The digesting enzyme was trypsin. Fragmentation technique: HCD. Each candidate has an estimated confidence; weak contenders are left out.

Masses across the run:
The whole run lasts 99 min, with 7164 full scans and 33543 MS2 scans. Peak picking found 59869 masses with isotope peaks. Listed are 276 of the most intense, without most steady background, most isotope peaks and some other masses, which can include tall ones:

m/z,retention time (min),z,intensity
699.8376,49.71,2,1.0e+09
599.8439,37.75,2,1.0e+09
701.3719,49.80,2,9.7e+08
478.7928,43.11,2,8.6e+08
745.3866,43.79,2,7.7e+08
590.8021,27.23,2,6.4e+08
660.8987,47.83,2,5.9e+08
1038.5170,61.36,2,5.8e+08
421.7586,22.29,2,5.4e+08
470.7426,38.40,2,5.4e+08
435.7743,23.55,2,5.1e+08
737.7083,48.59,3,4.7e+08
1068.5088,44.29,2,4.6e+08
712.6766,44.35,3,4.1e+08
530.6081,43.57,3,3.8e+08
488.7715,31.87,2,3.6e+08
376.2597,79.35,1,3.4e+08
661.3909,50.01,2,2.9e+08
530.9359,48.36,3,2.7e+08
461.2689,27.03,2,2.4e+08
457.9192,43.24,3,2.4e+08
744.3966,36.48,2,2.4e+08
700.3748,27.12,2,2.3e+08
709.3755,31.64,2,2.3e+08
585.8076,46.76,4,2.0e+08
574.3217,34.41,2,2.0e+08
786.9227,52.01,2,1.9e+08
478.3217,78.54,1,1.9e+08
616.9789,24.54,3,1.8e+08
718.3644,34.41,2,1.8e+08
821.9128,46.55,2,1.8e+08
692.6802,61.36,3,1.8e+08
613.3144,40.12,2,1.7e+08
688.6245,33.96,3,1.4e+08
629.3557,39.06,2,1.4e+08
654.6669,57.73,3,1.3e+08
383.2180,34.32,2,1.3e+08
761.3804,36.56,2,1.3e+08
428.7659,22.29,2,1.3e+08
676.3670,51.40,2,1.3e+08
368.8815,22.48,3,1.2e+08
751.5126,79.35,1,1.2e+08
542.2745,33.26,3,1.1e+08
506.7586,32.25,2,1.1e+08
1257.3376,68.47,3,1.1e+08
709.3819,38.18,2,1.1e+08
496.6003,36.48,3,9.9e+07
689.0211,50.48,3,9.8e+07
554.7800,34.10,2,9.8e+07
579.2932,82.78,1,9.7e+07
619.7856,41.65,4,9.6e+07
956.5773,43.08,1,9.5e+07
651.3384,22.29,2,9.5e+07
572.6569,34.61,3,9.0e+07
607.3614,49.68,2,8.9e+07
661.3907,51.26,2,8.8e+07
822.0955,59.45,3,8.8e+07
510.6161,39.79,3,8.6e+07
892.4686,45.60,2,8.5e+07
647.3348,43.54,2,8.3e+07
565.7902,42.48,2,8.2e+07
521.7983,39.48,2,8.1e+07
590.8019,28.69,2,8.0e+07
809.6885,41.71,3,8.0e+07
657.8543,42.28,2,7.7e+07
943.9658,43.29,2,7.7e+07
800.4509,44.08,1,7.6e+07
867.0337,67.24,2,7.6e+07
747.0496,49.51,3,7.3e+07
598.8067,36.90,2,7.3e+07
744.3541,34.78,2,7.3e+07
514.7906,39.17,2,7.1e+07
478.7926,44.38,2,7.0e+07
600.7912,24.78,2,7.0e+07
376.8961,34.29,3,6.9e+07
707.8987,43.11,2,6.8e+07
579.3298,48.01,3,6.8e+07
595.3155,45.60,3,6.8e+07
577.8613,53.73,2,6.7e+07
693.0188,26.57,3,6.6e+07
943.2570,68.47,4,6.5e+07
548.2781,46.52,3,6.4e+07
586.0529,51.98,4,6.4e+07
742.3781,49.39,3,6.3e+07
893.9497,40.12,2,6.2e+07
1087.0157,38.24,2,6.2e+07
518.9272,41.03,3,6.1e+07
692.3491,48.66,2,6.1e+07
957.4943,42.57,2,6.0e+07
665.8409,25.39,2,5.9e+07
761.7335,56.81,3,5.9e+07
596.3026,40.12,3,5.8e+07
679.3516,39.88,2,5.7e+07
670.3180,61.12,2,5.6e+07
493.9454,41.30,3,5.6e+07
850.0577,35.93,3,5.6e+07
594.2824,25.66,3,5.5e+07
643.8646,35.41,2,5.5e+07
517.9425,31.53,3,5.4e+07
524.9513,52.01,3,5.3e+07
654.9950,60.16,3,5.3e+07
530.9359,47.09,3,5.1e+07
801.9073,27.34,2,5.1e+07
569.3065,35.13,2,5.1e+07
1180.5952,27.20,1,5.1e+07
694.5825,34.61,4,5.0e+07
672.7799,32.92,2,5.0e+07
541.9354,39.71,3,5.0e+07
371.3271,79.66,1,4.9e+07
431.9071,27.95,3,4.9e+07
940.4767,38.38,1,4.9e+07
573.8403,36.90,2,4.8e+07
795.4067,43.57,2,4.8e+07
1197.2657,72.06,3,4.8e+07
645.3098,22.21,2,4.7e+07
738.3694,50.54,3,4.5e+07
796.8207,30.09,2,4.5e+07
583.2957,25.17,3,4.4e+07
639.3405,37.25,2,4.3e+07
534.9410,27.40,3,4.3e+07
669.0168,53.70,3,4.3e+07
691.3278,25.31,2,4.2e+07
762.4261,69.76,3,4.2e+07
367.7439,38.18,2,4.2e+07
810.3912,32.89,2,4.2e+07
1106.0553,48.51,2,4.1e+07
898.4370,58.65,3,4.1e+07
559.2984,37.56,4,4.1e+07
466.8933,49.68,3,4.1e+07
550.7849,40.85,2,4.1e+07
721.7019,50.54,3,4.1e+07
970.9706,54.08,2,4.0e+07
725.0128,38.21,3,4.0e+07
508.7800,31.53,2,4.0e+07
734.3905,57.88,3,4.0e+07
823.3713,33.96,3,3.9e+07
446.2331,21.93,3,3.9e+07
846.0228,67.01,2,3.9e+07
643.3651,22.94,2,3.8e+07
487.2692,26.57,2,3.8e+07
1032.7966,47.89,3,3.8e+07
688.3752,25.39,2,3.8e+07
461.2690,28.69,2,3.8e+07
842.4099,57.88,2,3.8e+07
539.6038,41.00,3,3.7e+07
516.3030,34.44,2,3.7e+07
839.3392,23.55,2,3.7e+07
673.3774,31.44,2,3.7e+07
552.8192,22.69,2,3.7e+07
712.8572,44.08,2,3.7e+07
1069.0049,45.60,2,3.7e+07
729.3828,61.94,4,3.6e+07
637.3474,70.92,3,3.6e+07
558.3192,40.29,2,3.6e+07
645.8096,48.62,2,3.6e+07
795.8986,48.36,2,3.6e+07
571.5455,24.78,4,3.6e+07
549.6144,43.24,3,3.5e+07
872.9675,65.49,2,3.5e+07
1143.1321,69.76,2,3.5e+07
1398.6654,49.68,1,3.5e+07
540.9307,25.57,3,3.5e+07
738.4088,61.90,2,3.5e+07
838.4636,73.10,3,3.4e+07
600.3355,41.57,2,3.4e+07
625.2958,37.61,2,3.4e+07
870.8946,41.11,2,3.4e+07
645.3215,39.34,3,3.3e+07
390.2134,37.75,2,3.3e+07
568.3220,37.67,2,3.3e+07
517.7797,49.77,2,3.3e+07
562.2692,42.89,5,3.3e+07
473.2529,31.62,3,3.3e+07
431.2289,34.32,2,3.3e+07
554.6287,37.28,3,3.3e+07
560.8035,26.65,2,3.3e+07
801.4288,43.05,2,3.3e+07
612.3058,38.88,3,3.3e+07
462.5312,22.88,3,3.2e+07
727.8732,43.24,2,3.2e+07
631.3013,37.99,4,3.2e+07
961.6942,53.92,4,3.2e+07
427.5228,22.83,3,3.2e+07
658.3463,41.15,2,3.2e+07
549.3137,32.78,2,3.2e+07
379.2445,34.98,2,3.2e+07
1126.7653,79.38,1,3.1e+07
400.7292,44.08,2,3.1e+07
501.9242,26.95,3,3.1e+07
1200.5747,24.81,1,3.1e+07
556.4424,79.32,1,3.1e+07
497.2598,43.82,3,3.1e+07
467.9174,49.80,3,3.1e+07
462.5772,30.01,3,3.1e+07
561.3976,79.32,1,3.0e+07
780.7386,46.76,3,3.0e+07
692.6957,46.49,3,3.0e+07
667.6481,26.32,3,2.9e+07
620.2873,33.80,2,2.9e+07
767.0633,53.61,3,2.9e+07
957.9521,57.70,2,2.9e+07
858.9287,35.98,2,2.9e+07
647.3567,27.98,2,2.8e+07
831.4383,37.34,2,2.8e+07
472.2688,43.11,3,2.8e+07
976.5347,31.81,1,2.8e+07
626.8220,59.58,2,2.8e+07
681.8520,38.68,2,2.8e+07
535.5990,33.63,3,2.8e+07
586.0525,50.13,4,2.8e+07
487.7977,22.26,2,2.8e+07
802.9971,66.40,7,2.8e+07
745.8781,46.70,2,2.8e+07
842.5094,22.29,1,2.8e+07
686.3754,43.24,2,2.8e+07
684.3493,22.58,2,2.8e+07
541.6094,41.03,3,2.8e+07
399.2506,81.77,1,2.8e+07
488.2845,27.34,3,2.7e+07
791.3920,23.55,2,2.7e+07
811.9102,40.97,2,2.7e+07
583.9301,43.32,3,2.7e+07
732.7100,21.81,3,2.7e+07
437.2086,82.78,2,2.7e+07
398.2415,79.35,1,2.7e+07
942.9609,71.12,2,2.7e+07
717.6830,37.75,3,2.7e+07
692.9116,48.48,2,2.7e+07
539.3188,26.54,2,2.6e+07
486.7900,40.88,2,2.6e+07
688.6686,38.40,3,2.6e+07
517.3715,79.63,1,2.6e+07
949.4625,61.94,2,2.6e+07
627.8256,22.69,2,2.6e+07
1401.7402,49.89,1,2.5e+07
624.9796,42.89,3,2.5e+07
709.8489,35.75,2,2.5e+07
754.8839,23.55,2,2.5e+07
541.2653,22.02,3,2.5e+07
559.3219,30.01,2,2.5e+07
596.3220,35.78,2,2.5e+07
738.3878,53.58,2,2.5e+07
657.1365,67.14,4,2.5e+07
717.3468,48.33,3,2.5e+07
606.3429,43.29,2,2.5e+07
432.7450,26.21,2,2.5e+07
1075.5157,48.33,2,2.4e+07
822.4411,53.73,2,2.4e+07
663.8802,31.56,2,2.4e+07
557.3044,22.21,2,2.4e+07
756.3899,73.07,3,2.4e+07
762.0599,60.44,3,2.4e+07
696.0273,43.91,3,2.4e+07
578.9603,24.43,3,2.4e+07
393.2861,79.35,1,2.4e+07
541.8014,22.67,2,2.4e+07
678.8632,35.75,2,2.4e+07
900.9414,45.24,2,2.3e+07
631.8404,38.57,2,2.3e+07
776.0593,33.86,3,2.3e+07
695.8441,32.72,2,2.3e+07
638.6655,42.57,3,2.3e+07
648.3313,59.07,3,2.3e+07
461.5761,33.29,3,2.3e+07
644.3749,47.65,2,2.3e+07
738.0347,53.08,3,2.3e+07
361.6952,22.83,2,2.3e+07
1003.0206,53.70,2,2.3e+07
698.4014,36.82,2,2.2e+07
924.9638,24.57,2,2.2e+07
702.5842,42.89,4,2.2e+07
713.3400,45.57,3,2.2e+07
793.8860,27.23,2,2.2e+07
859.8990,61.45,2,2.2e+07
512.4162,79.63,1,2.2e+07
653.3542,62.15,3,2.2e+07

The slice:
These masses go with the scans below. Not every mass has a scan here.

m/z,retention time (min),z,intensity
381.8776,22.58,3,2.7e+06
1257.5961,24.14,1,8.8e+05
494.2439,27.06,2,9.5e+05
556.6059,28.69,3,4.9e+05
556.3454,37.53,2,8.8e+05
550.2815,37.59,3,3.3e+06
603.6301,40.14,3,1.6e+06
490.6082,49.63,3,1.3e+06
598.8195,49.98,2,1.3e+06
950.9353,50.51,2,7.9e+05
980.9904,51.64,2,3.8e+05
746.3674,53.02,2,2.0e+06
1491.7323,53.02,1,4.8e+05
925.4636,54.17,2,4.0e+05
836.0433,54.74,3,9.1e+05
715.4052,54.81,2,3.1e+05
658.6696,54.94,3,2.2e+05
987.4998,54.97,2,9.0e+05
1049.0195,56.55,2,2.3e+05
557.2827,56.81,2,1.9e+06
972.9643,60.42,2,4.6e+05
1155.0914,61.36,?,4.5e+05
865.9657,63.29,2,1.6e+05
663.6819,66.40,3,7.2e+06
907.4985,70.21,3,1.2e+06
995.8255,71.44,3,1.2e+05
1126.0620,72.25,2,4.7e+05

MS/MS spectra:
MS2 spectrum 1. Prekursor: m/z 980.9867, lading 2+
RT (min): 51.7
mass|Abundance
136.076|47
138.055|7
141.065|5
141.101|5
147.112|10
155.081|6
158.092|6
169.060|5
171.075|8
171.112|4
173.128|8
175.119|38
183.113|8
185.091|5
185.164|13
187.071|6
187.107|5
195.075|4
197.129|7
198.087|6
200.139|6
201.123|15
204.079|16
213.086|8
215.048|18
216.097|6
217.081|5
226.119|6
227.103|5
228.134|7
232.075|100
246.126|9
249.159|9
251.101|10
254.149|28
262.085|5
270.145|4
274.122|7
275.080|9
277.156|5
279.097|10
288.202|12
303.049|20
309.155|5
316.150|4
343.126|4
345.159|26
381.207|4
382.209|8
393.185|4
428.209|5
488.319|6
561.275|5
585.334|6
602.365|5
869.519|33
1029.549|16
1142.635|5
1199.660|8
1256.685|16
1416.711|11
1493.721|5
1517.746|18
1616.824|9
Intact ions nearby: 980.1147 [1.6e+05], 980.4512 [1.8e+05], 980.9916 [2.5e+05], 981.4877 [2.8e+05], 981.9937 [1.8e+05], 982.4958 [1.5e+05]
Ion assignments: {"175.119": "y1 +R", "288.202": "y2 +I", "488.319": "y4 +TV", "602.365": "y5 +N", "869.519": "y8 +PGL", "1029.549": "y9 +C(cam)", "1142.635": "y10 +L", "1199.660": "y11 +G", "1256.685": "y12 +G", "1416.711": "y13 +C(cam)", "1517.746": "y14 +T", "1616.824": "y15 +V", "232.075": "b2 +AC(cam)", "345.159": "b3 +I", "158.092": "y1-NH3", "585.334": "y5-NH3", "204.079": "a2", "155.081": "internal PG", "171.112": "internal GL", "173.128": "internal VT-CO", "183.113": "internal VT-H2O", "198.087": "internal NT-H2O", "200.139": "internal LN-CO", "201.123": "internal VT", "216.097": "internal NT", "228.134": "internal LN", "246.126": "internal C(cam)I-CO", "262.085": "internal TC(cam)", "274.122": "internal C(cam)I", "275.080": "internal C(cam)GG", "382.209": "internal PGLN"}
Sequences that fit: {"AC(cam)IVTC(cam)GGLC(cam)PGLNTVIR": "80%", "AC(cam)IVTC(cam)GGLC(cam)PGINTVIR": "10%"}

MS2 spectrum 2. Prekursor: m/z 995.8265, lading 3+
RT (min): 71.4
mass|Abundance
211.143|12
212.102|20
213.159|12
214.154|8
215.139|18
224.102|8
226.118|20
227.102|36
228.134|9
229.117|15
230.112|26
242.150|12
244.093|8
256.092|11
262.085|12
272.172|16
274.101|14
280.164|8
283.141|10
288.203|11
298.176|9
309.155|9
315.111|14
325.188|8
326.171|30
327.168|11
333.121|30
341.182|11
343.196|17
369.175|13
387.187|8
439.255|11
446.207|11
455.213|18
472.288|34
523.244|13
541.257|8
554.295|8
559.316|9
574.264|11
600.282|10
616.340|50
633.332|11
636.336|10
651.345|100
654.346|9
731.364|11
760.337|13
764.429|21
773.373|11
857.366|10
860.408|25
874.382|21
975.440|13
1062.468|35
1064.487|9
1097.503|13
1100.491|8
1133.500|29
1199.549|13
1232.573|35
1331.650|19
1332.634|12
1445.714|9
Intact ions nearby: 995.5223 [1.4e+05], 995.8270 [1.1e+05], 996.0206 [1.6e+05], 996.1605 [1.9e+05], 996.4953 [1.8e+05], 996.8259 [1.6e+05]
Ion assignments: {"288.203": "y2 +LR", "472.288": "y4 +PS", "559.316": "y5 +S", "280.164": "y5^2+", "616.340": "y6 +G", "731.364": "y7 +D", "860.408": "y8 +E", "975.440": "y9 +D", "1062.468": "y10 +S", "1133.500": "y11 +A", "1232.573": "y12 +V", "1331.650": "y13 +V", "262.085": "b2 +C(pam)S", "333.121": "b3 +A", "446.207": "b4 +L", "574.264": "b5 +Q", "760.337": "b6 +W", "874.382": "b7 +N", "1100.491": "b9 +PE", "1199.549": "b10 +V", "228.134": "y4-NH3^2+", "315.111": "b3-H2O", "857.366": "b7-NH3", "212.102": "internal NP", "213.159": "internal VI", "214.154": "internal LQ-CO", "215.139": "internal IT", "227.102": "internal PE", "229.117": "internal EV", "230.112": "internal TQ", "242.150": "internal LQ", "256.092": "internal ASD-H2O", "274.101": "internal ASD", "298.176": "internal PSL", "325.188": "internal ITQ-H2O", "326.171": "internal PEV", "343.196": "internal ITQ", "439.255": "internal PEVI"}
Sequences that fit: {"C(pam)SALQWNPEVITQLVVASDEDGSPSLR": "75%"}

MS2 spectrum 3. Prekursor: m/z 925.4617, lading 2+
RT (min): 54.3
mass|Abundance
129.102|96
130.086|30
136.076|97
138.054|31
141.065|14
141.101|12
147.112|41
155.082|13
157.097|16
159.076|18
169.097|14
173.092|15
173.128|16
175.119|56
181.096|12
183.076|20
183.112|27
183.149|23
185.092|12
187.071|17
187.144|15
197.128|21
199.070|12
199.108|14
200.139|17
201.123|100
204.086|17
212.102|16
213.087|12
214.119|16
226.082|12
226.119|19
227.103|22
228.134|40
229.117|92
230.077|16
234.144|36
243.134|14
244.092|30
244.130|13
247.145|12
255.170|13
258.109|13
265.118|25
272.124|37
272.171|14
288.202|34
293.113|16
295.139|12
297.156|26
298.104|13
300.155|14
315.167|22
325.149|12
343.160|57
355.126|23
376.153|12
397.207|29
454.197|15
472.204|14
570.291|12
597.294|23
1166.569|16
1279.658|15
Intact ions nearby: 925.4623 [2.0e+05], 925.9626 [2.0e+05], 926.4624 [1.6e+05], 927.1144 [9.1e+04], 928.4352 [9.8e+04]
Ion assignments: {"147.112": "y1 +K", "234.144": "y2 +S", "397.207": "y3 +Y", "1166.569": "y10", "1279.658": "y11 +I", "229.117": "b2 +VE", "300.155": "b3 +A", "472.204": "b5 +DG", "129.102": "y1-H2O", "130.086": "y1-NH3", "454.197": "b5-H2O", "201.123": "a2", "244.092": "internal ADG", "272.124": "internal DGV", "343.160": "internal IND", "136.076": "imm Y"}
Sequences that fit: {"VEADGVINDINLAEYSK": "99%"}

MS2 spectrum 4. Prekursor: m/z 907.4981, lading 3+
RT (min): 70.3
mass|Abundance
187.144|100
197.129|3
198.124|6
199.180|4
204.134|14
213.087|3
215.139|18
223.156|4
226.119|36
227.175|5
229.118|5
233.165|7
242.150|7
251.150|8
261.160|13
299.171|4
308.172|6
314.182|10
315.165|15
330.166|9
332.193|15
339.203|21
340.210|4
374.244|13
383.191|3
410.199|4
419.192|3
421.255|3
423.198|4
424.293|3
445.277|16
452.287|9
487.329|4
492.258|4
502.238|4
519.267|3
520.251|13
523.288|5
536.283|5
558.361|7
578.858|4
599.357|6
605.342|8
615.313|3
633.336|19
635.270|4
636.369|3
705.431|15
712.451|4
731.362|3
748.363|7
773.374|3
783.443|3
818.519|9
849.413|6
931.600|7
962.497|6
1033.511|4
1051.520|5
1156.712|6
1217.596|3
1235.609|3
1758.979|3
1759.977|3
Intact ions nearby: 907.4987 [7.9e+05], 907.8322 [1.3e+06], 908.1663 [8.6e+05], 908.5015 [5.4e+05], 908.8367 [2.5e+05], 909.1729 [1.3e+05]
Ion assignments: {"204.134": "y2 +GK", "332.193": "y3 +Q", "445.277": "y4 +I", "558.361": "y5 +I", "705.431": "y6 +F", "818.519": "y7 +I", "931.600": "y8 +L", "1156.712": "y10 +PQ", "578.858": "y10^2+", "1758.979": "y16", "215.139": "b2 +TI", "330.166": "b3 +D", "849.413": "b8", "962.497": "b9 +L", "314.182": "y3-H2O", "315.165": "y3-NH3", "197.129": "b2-H2O", "187.144": "a2", "198.124": "internal PQ-CO", "199.180": "internal LI-CO", "213.087": "internal DP", "223.156": "internal LH-CO", "226.119": "internal PQ", "227.175": "internal LI", "229.118": "internal ID", "233.165": "internal IF-CO", "242.150": "internal QL", "251.150": "internal LH", "261.160": "internal IF", "299.171": "internal IQG", "308.172": "internal GLH", "339.203": "internal PQL", "374.244": "internal LIF", "383.191": "internal PN(deam)GL", "419.192": "internal PSFS", "421.255": "internal GLHL", "423.198": "internal N(deam)GLH", "452.287": "internal PQLI", "487.329": "internal LIFI", "520.251": "internal PN(deam)GLH", "523.288": "internal PSPQL", "599.357": "internal PQLIF", "633.336": "internal PN(deam)GLHL", "636.369": "internal PSPQLI", "1759.977": "y16 M+1"}
Sequences that fit: {"TIDPN(deam)GLHLPSFSPSPQLIFIIQGK": "90%"}

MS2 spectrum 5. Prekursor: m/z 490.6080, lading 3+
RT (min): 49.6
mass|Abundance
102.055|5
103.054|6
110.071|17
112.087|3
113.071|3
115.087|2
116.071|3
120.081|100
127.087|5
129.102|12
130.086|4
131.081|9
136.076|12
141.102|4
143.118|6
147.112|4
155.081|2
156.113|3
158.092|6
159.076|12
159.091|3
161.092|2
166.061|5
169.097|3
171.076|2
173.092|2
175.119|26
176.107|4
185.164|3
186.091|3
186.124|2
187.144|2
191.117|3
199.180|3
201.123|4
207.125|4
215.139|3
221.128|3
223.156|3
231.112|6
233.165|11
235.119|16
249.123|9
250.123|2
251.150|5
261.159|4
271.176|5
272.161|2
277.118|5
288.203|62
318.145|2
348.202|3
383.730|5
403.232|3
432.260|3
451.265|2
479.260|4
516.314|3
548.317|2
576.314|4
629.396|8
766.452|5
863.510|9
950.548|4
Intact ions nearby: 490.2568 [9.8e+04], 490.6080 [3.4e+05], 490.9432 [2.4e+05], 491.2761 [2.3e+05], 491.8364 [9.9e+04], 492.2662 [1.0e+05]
Ion assignments: {"175.119": "y1 +R", "288.203": "y2 +I", "403.232": "y3 +D", "516.314": "y4 +I", "629.396": "y5 +L", "766.452": "y6 +H", "383.730": "y6^2+", "863.510": "y7 +P", "432.260": "y7^2+", "950.548": "y8 +S", "159.076": "b2 +TG", "272.161": "b3 +L", "158.092": "y1-NH3", "271.176": "y2-NH3", "131.081": "a2", "207.125": "internal PH-CO", "221.128": "internal FT-CO", "223.156": "internal HL-CO", "231.112": "internal FT-H2O", "233.165": "internal LF-CO", "235.119": "internal PH", "249.123": "internal FT", "251.150": "internal HL", "261.159": "internal LF", "348.202": "internal PHL", "479.260": "internal HLID", "576.314": "internal PHLID", "110.071": "imm H", "112.087": "imm R-NH3", "120.081": "imm F"}
Sequences that fit: {"TGLFTSPHLIDIR": "99%"}

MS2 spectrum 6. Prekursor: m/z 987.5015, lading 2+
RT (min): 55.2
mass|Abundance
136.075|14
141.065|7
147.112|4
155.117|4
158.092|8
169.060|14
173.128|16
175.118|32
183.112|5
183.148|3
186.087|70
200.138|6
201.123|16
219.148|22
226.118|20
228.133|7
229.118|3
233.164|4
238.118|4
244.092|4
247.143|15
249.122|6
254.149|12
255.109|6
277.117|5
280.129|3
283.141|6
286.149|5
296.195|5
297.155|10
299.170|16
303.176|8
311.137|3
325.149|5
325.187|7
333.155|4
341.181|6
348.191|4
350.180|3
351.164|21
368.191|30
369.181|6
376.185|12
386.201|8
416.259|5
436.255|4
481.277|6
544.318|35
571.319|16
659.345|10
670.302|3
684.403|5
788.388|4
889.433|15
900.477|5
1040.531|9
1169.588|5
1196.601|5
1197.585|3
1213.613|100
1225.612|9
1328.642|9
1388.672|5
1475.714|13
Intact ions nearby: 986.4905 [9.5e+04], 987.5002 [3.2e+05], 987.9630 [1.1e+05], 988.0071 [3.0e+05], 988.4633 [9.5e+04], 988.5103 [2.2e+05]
Ion assignments: {"175.118": "y1 +R", "303.176": "y2 +Q", "416.259": "y3 +I", "544.318": "y4 +Q", "659.345": "y5 +D", "788.388": "y6 +E", "889.433": "y7 +T", "1213.613": "y10 +PQV", "1328.642": "y11 +D", "1475.714": "y12 +F", "186.087": "b2 +AN", "299.170": "b3 +L", "386.201": "b4 +S", "286.149": "y2-NH3", "169.060": "b2-NH3", "368.191": "b4-H2O", "481.277": "b5-H2O", "1169.588": "b11-NH3", "158.092": "a2", "173.128": "internal LS-CO", "183.112": "internal LS-H2O", "200.138": "internal NL-CO", "201.123": "internal LS", "226.118": "internal PQ", "228.133": "internal NL", "244.092": "internal DQ", "325.187": "internal PQV", "348.191": "internal SIF", "376.185": "internal IFD", "670.302": "internal PQVTED"}
Sequences that fit: {"ANLSIFDPQVTEDQIQR": "99%"}

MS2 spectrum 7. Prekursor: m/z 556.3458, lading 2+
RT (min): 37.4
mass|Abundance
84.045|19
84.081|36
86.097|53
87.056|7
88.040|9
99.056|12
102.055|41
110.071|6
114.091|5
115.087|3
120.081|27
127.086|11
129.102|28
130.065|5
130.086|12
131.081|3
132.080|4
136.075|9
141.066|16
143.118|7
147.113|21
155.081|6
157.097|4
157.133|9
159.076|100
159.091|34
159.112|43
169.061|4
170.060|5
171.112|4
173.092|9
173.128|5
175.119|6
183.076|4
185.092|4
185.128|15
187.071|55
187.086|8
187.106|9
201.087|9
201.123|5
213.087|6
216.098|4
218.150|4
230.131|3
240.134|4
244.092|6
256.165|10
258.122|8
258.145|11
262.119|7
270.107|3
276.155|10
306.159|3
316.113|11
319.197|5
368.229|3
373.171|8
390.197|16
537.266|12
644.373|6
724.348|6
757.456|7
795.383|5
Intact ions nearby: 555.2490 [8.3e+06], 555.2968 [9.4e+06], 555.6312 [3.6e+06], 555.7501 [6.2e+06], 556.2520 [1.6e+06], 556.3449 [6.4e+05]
Ion assignments: {"175.119": "y1 +R", "644.373": "y6", "757.456": "y7 +I", "185.128": "b2 +AL", "256.165": "b3 +A", "368.229": "y3-NH3", "157.133": "a2", "86.097": "imm L/I"}
Sequences that fit: {"ALAVIATSPLR": "90%"}

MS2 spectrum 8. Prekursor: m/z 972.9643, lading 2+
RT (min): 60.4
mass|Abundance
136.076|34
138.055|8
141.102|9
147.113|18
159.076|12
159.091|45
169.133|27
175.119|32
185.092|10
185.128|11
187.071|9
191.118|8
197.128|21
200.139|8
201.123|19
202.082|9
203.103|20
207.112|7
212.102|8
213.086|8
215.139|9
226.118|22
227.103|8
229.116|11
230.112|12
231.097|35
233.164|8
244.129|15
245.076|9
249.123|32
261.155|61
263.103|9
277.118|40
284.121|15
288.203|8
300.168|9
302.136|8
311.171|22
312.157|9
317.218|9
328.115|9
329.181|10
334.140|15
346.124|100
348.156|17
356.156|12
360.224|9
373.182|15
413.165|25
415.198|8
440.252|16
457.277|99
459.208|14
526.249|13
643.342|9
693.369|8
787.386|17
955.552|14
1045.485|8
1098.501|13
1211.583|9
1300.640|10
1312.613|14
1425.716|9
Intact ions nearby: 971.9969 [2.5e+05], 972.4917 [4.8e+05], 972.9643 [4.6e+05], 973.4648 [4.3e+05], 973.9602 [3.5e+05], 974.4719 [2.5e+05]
Ion assignments: {"147.113": "y1 +K", "261.155": "y2 +N", "360.224": "y3 +V", "457.277": "y4 +P", "643.342": "y6 +GE", "787.386": "y8 +GS", "1045.485": "y10 +EE", "1300.640": "y13 +AAL", "231.097": "b2 +TE", "346.124": "b3 +D", "459.208": "b4 +L", "244.129": "y2-NH3", "440.252": "y4-NH3", "1211.583": "y12-H2O", "213.086": "b2-H2O", "328.115": "b3-H2O", "203.103": "a2", "159.076": "internal EG-CO", "169.133": "internal PV-CO", "185.128": "internal AL", "187.071": "internal EG", "197.128": "internal PV", "201.123": "internal DL-CO", "202.082": "internal GSG", "227.103": "internal EP", "229.116": "internal DL", "245.076": "internal ED", "300.168": "internal LW", "311.171": "internal PVN", "415.198": "internal DLW", "159.091": "imm W"}
Sequences that fit: {"TEDLWAALEEGSGEPVNK": "99%"}

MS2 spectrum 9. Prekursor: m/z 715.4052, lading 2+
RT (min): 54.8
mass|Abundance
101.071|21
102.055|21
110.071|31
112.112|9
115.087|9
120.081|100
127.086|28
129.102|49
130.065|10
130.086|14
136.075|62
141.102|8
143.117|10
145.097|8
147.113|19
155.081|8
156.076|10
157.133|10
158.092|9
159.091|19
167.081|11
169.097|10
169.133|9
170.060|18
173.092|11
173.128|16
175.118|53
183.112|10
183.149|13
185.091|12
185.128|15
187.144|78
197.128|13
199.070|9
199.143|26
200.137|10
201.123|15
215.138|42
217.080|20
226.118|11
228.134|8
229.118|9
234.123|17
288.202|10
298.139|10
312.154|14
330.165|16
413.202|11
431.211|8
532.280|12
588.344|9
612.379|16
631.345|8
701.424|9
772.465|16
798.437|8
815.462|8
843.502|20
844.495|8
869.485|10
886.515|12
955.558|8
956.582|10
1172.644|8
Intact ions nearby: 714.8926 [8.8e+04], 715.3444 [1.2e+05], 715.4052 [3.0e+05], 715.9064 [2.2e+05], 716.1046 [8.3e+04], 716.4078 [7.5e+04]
Ion assignments: {"175.118": "y1 +R", "532.280": "y4 +GK(carb)E", "631.345": "y5 +V", "815.462": "y7 +AI", "886.515": "y8 +A", "215.138": "b2 +TL", "330.165": "b3 +D", "431.211": "b4 +T", "955.558": "b10", "158.092": "y1-NH3", "798.437": "y7-NH3", "869.485": "y8-NH3", "197.128": "b2-H2O", "312.154": "b3-H2O", "413.202": "b4-H2O", "187.144": "a2", "102.055": "imm E"}
Sequences that fit: {"TLDTLAAIVGK(carb)ER": "80%"}

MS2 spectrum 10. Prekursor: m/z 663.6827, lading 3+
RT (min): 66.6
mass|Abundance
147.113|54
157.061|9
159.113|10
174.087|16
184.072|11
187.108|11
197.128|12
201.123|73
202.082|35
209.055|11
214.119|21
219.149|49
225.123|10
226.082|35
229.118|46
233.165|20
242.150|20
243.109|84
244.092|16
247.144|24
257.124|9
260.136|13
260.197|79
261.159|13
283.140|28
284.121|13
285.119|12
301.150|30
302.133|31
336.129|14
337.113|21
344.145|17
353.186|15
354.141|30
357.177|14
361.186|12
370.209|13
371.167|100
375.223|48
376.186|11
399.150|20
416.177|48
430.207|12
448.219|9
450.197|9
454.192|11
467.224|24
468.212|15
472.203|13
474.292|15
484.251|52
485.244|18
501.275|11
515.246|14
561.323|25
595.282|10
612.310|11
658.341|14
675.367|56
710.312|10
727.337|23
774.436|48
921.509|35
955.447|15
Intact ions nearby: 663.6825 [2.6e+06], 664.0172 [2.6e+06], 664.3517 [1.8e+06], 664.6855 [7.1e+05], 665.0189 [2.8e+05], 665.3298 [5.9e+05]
Ion assignments: {"147.113": "y1 +K", "260.197": "y2 +I", "375.223": "y3 +D", "474.292": "y4 +V", "561.323": "y5 +S", "675.367": "y6 +N", "774.436": "y7 +V", "921.509": "y8 +F", "243.109": "b2 +NQ", "371.167": "b3 +Q", "484.251": "b4 +L", "612.310": "b5 +Q", "727.337": "b6 +D", "955.447": "b8 +LD", "658.341": "y6-NH3", "226.082": "b2-NH3", "354.141": "b3-NH3", "467.224": "b4-NH3", "595.282": "b5-NH3", "710.312": "b6-NH3", "159.113": "internal SV-CO", "174.087": "internal NS-CO", "184.072": "internal NS-H2O", "187.108": "internal SV", "201.123": "internal DL-CO", "202.082": "internal NS", "214.119": "internal VN", "219.149": "internal FV-CO", "229.118": "internal DL", "233.165": "internal IF-CO", "242.150": "internal QL", "244.092": "internal QD", "247.144": "internal FV", "257.124": "internal QQ", "261.159": "internal IF", "283.140": "internal VNS-H2O", "301.150": "internal VNS", "302.133": "internal SVD", "344.145": "internal DLD", "357.177": "internal LQD", "361.186": "internal FVN", "370.209": "internal QQL", "376.186": "internal DIF", "416.177": "internal NSVD", "448.219": "internal FVNS", "472.203": "internal QDLD"}
Sequences that fit: {"NQQLQDLDIFVNSVDIK": "80%", "NQQLQDLDLFVNSVDLK": "15%"}

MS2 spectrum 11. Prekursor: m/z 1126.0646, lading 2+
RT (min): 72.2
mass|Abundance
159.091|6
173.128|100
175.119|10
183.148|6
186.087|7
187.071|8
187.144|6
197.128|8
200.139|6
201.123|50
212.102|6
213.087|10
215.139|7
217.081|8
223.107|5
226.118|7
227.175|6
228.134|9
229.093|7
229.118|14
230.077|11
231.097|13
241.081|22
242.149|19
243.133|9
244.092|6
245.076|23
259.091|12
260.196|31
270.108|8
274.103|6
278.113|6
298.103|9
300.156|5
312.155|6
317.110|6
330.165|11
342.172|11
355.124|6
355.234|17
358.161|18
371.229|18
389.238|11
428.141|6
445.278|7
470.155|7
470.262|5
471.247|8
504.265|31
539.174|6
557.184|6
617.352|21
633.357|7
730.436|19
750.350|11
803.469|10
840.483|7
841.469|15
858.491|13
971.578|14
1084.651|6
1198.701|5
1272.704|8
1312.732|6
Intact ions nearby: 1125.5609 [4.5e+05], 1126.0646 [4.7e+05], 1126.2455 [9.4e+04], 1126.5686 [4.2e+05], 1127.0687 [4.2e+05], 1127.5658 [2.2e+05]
Ion assignments: {"260.196": "y2 +LK", "389.238": "y3 +E", "504.265": "y4 +D", "617.352": "y5 +I", "730.436": "y6 +L", "858.491": "y7 +Q", "971.578": "y8 +I", "1084.651": "y9 +L", "1198.701": "y10 +N", "201.123": "b2 +SI", "330.165": "b3 +E", "371.229": "y3-H2O", "840.483": "y7-H2O", "841.469": "y7-NH3", "312.155": "b3-H2O", "173.128": "a2", "187.071": "internal EG", "200.139": "internal NL-CO", "215.139": "internal IE-CO", "217.081": "internal DE-CO", "227.175": "internal LI", "228.134": "internal NL", "229.093": "internal NN", "229.118": "internal ID", "230.077": "internal GGD", "231.097": "internal EE-CO", "241.081": "internal EE-H2O", "242.149": "internal IQ", "243.133": "internal IE", "244.092": "internal EGG", "245.076": "internal DE", "259.091": "internal EE", "278.113": "internal YN", "317.110": "internal GGDS", "355.234": "internal LIQ", "358.161": "internal IDE", "470.262": "internal QLID", "471.247": "internal LIDE"}
Sequences that fit: {"SIEEGGDSYNNLIQLIDELK picked at isotope +1": "98%"}

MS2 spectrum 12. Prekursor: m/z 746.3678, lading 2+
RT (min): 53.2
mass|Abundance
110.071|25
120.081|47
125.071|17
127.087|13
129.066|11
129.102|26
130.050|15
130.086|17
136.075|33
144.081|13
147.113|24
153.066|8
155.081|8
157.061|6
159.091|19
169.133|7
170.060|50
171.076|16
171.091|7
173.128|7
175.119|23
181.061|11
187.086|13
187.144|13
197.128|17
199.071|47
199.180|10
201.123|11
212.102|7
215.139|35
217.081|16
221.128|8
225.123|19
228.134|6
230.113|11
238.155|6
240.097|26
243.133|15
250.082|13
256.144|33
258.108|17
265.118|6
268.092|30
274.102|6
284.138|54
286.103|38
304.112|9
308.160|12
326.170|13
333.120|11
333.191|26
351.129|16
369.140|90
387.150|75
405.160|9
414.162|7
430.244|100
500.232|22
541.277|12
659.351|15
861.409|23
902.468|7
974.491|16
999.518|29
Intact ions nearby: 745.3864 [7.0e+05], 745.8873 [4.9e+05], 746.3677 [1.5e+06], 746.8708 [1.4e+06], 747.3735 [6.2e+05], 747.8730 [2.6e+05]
Ion assignments: {"147.113": "y1 +K", "333.191": "y2 +W", "430.244": "y3 +P", "659.351": "y5 +TQ", "861.409": "y7 +SD", "974.491": "y8 +I", "130.050": "b1 +(ac)-S", "217.081": "b2 +S", "304.112": "b3 +S", "405.160": "b4 +T", "129.102": "y1-H2O", "130.086": "y1-NH3", "541.277": "y4-NH3", "199.071": "b2-H2O", "286.103": "b3-H2O", "387.150": "b4-H2O", "500.232": "b5-H2O", "159.091": "imm W"}
Sequences that fit: {"(ac)-SSSTLISDTQPWK": "99%"}

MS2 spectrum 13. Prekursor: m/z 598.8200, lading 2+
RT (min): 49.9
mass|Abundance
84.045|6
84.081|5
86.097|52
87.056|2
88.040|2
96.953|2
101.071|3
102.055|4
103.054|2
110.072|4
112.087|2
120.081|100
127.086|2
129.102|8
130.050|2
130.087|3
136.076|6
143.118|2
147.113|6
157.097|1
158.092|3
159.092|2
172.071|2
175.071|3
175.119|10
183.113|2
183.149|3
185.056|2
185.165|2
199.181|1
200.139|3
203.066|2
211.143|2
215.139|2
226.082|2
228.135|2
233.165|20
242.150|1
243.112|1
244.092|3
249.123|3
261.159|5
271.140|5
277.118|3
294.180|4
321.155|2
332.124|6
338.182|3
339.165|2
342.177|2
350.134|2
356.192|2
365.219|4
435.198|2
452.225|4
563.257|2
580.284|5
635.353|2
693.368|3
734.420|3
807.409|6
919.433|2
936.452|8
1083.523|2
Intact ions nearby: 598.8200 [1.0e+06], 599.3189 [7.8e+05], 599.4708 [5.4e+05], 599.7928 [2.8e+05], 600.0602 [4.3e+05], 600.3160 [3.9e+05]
Ion assignments: {"147.113": "y1 +K", "294.180": "y2 +F", "365.219": "y3 +A", "261.159": "y5^2+ +GV", "635.353": "y6 +N", "734.420": "y7 +V", "203.066": "b2 +DS", "350.134": "b3 +F", "129.102": "y1-H2O", "130.087": "y1-NH3", "185.056": "b2-H2O", "332.124": "b3-H2O", "88.040": "a1", "175.071": "a2", "157.097": "internal GV", "172.071": "internal NG", "228.135": "internal GVA", "271.140": "internal VNG", "342.177": "internal NGVA", "84.081": "imm K-NH3", "86.097": "imm L/I", "87.056": "imm N", "120.081": "imm F"}
Sequences that fit: {"DSFLVNGVAFK": "99%"}

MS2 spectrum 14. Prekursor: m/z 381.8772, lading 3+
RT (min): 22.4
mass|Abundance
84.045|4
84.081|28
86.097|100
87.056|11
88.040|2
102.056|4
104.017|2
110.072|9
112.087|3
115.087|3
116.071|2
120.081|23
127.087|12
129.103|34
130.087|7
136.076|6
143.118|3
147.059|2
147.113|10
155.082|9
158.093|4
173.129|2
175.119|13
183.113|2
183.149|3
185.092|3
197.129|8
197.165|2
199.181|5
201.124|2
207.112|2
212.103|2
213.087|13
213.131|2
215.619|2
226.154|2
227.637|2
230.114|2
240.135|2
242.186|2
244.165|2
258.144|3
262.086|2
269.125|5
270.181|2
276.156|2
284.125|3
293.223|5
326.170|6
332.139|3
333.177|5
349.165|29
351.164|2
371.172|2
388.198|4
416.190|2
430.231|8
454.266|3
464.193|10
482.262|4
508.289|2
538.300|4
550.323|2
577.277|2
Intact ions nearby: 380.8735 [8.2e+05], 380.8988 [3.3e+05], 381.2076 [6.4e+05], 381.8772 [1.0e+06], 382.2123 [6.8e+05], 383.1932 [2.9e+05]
Ion assignments: {"175.119": "y1 +R", "349.165": "y2 +C(pam)", "464.193": "y3 +D", "577.277": "y4 +I", "242.186": "b2 +LK", "454.266": "b4 +PD", "227.637": "b4^2+", "158.093": "y1-NH3", "332.139": "y2-NH3", "550.323": "b5-NH3", "326.170": "internal PDL", "84.081": "imm K-NH3", "86.097": "imm L/I", "88.040": "imm D", "112.087": "imm R-NH3"}
Sequences that fit: {"LKPDLIDC(pam)R": "90%"}

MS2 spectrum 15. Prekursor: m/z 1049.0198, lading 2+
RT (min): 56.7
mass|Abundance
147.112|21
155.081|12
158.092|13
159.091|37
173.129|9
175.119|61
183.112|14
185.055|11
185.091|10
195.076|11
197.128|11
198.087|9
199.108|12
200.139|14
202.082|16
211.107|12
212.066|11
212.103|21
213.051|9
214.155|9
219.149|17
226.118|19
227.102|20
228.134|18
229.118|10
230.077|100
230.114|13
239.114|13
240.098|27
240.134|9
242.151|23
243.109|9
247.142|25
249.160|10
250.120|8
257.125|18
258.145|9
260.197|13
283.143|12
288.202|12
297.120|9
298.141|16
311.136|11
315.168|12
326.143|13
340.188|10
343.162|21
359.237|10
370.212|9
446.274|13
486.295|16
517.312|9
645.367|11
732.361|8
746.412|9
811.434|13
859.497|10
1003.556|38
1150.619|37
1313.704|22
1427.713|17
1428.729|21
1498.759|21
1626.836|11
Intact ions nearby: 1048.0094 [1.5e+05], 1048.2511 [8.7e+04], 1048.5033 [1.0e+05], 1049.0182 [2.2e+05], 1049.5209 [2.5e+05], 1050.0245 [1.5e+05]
Ion assignments: {"175.119": "y1 +R", "288.202": "y2 +I", "359.237": "y3 +A", "446.274": "y4 +S", "517.312": "y5 +A", "645.367": "y6 +Q", "746.412": "y7 +T", "859.497": "y8 +L", "1003.556": "y10 +GS", "1150.619": "y11 +F", "1313.704": "y12 +Y", "1427.713": "y13 +N", "1498.759": "y14 +A", "1626.836": "y15 +Q", "230.077": "b2 +DN", "343.162": "b3 +I", "158.092": "y1-NH3", "212.066": "b2-H2O", "213.051": "b2-NH3", "202.082": "a2", "315.168": "a3", "200.139": "internal NI-CO", "212.103": "internal TQ-H2O", "214.155": "internal IQ-CO", "228.134": "internal NI", "230.114": "internal TQ", "240.134": "internal GSL-H2O", "242.151": "internal IQ", "257.125": "internal QQ", "258.145": "internal GSL"}
Sequences that fit: {"DNIQQANYFGSLTQASAIR": "99%"}

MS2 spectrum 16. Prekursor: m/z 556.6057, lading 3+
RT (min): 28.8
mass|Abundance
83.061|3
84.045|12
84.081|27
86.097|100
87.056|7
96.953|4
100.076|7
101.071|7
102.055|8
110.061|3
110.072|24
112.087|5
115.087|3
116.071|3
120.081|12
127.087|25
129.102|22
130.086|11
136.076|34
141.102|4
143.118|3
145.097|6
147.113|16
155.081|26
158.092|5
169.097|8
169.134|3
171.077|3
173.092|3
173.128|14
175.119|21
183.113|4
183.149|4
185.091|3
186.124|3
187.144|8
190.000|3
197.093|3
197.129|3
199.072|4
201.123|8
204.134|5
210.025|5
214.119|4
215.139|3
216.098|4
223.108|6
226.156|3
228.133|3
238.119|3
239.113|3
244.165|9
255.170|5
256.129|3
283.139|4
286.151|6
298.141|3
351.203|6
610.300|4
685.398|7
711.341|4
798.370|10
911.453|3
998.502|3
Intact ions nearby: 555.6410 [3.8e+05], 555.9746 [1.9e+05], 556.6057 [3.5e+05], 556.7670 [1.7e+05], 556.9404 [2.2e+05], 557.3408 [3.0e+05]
Ion assignments: {"147.113": "y1 +K", "214.119": "b2 +VN", "129.102": "y1-H2O", "130.086": "y1-NH3", "197.093": "b2-NH3", "298.141": "b3-NH3", "186.124": "a2", "84.045": "imm E-H2O", "84.081": "imm K-NH3", "86.097": "imm L/I", "87.056": "imm N", "102.055": "imm E", "110.072": "imm H", "120.081": "imm F", "136.076": "imm Y"}
Sequences that fit: {"VNTSYNAEGHTFSLK": "60%"}

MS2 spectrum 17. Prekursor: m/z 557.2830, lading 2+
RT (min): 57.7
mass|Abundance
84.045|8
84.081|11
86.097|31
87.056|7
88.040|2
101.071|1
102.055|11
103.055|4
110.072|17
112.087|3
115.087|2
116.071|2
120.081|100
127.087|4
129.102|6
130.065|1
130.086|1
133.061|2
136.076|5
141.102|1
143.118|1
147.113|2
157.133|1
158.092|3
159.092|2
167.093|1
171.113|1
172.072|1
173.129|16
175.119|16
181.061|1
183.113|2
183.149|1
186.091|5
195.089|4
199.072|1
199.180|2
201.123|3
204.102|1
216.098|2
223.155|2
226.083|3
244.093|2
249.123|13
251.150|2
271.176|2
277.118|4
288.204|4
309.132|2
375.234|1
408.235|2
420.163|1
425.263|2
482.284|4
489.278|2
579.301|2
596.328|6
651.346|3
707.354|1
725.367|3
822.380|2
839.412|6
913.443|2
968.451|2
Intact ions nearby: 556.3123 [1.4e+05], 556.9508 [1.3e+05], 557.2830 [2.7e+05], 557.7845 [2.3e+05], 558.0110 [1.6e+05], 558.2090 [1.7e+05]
Ion assignments: {"175.119": "y1 +R", "288.204": "y2 +I", "375.234": "y3 +S", "651.346": "y5 +FE", "913.443": "y7 +FD", "201.123": "b2 +SI", "158.092": "y1-NH3", "271.176": "y2-NH3", "183.113": "b2-H2O", "173.129": "a2", "249.123": "internal FE-CO", "277.118": "internal FE", "84.045": "imm E-H2O", "86.097": "imm L/I", "88.040": "imm D", "102.055": "imm E", "112.087": "imm R-NH3", "120.081": "imm F"}
Sequences that fit: {"SIFDFESIR": "99%"}

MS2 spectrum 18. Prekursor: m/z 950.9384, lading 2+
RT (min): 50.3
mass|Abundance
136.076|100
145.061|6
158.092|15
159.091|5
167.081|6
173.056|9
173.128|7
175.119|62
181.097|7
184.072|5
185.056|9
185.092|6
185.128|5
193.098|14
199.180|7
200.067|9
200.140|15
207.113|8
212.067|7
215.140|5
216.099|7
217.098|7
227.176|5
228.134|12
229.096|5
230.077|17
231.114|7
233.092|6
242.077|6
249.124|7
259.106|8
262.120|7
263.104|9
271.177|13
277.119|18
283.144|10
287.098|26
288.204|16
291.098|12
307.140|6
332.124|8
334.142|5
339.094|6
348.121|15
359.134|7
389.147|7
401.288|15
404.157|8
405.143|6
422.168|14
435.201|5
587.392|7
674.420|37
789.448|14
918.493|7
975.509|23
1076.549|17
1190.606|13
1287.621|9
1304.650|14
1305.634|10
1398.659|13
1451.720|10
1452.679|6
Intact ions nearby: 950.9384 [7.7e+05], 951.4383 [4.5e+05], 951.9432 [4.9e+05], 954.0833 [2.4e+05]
Ion assignments: {"175.119": "y1 +R", "288.204": "y2 +L", "401.288": "y3 +L", "587.392": "y5 +SV", "674.420": "y6 +S", "789.448": "y7 +D", "918.493": "y8 +E", "975.509": "y9 +G", "1076.549": "y10 +T", "1190.606": "y11 +N", "1304.650": "y12 +N", "1451.720": "y13 +F", "173.056": "b2 +DG", "230.077": "b3 +G", "287.098": "b4 +G", "158.092": "y1-NH3", "271.177": "y2-NH3", "1287.621": "y12-NH3", "212.067": "b3-H2O", "145.061": "a2", "259.106": "a4", "199.180": "internal LL-CO", "216.099": "internal NT", "227.176": "internal LL", "229.096": "internal NN", "262.120": "internal FN", "136.076": "imm Y"}
Sequences that fit: {"DGGGYFNNTGEDSSVLLR": "99%"}

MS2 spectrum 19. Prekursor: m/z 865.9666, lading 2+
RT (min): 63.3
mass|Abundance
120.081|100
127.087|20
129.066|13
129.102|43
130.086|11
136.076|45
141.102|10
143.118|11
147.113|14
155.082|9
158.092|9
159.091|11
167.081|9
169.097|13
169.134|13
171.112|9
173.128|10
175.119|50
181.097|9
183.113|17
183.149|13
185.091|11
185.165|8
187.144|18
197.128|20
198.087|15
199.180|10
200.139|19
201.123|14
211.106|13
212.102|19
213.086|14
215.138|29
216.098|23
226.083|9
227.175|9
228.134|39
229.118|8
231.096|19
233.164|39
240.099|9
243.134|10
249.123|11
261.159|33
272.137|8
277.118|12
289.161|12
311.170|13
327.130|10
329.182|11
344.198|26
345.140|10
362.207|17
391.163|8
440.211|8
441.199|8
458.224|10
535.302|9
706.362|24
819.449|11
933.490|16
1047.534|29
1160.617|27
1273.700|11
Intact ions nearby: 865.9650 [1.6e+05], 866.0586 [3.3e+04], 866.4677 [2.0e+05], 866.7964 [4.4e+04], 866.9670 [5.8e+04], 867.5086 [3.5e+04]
Ion assignments: {"175.119": "y1 +R", "289.161": "y2 +N", "535.302": "y4 +FV", "706.362": "y6 +GN", "819.449": "y7 +L", "933.490": "y8 +N", "1047.534": "y9 +N", "1160.617": "y10 +L", "1273.700": "y11 +L", "228.134": "b2 +LN", "329.182": "b3 +T", "458.224": "b4 +E", "158.092": "y1-NH3", "272.137": "y2-NH3", "211.106": "b2-NH3", "311.170": "b3-H2O", "440.211": "b4-H2O", "441.199": "b4-NH3", "200.139": "a2", "327.130": "internal NTE-H2O", "345.140": "internal NTE", "120.081": "imm F"}
Sequences that fit: {"LNTELLNNLGNFVNR": "99%"}

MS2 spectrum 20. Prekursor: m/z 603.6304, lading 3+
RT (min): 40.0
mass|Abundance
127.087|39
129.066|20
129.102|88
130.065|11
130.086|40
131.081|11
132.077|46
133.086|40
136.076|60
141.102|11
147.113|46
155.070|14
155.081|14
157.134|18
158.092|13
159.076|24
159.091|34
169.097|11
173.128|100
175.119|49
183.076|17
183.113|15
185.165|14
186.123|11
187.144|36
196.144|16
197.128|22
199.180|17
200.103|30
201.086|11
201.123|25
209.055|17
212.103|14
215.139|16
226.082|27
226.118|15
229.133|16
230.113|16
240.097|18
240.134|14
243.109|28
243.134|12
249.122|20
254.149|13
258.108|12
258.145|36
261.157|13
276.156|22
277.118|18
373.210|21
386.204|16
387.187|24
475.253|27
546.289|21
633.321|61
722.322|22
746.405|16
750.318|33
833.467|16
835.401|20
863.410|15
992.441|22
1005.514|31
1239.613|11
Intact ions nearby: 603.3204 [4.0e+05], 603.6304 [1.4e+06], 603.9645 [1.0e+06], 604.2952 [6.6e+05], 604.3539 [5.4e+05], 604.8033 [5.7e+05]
Ion assignments: no ion series assigned
Sequences that fit: no reliable match

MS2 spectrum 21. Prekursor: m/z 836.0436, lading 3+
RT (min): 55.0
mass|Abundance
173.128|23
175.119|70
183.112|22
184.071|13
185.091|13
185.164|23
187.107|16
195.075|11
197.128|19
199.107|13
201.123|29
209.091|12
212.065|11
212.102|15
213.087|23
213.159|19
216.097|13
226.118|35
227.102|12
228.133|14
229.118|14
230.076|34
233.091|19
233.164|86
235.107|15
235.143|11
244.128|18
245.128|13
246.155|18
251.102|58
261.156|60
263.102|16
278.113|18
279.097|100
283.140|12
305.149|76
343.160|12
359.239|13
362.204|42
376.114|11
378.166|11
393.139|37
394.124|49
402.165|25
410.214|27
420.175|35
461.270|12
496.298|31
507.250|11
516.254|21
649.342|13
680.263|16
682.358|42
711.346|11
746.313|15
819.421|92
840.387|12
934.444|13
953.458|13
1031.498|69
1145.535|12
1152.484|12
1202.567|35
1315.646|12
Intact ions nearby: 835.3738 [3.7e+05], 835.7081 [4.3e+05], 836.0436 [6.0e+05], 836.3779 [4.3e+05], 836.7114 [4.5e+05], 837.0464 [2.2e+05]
Ion assignments: {"362.204": "y3 +TNK", "461.270": "y4 +V", "649.342": "y6 +ST", "261.156": "b2 +IF", "244.128": "y2-NH3", "233.164": "a2"}
Sequences that fit: {"IFDNDPDFRDDYGWTSTVTNK": "60%"}

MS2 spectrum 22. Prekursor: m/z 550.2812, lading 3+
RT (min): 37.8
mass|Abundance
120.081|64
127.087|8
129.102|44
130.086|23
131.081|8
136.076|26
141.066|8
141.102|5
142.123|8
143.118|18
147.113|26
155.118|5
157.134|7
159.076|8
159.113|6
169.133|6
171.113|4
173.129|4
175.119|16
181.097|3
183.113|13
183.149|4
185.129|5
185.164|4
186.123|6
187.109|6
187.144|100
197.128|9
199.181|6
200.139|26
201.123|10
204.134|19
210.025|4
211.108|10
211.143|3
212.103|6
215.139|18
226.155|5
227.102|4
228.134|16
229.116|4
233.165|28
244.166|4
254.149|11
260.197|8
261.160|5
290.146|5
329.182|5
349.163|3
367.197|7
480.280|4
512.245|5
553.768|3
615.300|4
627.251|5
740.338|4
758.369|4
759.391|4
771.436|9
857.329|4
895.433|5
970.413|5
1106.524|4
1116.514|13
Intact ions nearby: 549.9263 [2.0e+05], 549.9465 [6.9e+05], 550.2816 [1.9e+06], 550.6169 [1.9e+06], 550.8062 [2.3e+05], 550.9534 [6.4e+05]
Ion assignments: {"147.113": "y1 +K", "204.134": "y2 +G", "367.197": "y3 +Y", "480.280": "y4 +L", "758.369": "y6 +YD", "895.433": "y7 +H", "1106.524": "y9 +PN", "553.768": "y9^2+", "215.139": "b2 +TL", "329.182": "b3 +N", "129.102": "y1-H2O", "130.086": "y1-NH3", "186.123": "y2-H2O", "187.109": "y2-NH3", "197.128": "b2-H2O", "187.144": "a2", "349.163": "internal PNH", "627.251": "internal PNHYD", "740.338": "internal PNHYDL", "136.076": "imm Y"}
Sequences that fit: {"TLNLTPNHYDLYGK": "99%"}

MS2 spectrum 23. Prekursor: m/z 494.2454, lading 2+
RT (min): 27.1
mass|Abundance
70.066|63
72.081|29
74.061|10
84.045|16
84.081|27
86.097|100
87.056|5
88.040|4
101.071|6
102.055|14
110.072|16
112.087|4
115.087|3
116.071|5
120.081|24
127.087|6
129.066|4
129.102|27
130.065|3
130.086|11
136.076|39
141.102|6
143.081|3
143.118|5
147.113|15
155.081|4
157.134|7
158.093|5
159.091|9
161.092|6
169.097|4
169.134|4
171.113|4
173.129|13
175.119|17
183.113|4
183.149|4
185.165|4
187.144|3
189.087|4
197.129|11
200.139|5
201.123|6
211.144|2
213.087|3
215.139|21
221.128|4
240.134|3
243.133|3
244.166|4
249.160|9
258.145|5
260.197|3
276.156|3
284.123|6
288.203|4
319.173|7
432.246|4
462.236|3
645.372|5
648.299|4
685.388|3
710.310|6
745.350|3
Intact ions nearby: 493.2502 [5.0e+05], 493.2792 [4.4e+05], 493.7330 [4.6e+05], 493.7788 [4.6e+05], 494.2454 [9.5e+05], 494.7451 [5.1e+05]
Ion assignments: {"147.113": "y1 +K", "276.156": "y2 +E", "462.236": "y3 +W", "648.299": "y5 +AD", "745.350": "y6 +P", "243.133": "b2 +EL", "129.102": "y1-H2O", "130.086": "y1-NH3", "258.145": "y2-H2O", "102.055": "a1", "215.139": "a2", "284.123": "internal PAD", "70.066": "imm P", "84.045": "imm E-H2O", "84.081": "imm K-NH3", "86.097": "imm L/I", "88.040": "imm D", "159.091": "imm W"}
Sequences that fit: {"ELPADWEK": "90%"}

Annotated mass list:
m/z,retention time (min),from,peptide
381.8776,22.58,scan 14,LKPDLIDC(pam)R
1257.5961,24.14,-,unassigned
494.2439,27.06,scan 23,ELPADWEK
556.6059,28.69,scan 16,VNTSYNAEGHTFSLK (uncertain)
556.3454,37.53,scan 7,ALAVIATSPLR
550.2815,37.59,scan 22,TLNLTPNHYDLYGK
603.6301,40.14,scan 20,unassigned
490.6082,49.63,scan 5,TGLFTSPHLIDIR
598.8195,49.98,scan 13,DSFLVNGVAFK
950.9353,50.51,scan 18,DGGGYFNNTGEDSSVLLR
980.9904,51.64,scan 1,AC(cam)IVTC(cam)GGLC(cam)PGLNTVIR (I or L uncertain)
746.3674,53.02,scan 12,(ac)-SSSTLISDTQPWK
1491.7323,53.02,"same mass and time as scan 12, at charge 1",(ac)-SSSTLISDTQPWK
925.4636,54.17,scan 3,VEADGVINDINLAEYSK
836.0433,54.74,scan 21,IFDNDPDFRDDYGWTSTVTNK (uncertain)
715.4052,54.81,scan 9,TLDTLAAIVGK(carb)ER (uncertain)
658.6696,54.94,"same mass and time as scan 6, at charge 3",ANLSIFDPQVTEDQIQR
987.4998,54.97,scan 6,ANLSIFDPQVTEDQIQR
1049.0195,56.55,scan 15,DNIQQANYFGSLTQASAIR
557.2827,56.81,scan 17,SIFDFESIR
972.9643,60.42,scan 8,TEDLWAALEEGSGEPVNK
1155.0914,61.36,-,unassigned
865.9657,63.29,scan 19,LNTELLNNLGNFVNR
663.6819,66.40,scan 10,NQQLQDLDIFVNSVDIK (I or L uncertain)
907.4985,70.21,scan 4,TIDPN(deam)GLHLPSFSPSPQLIFIIQGK
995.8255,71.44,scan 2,C(pam)SALQWNPEVITQLVVASDEDGSPSLR (uncertain)
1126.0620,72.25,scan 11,SIEEGGDSYNNLIQLIDELK picked at isotope +1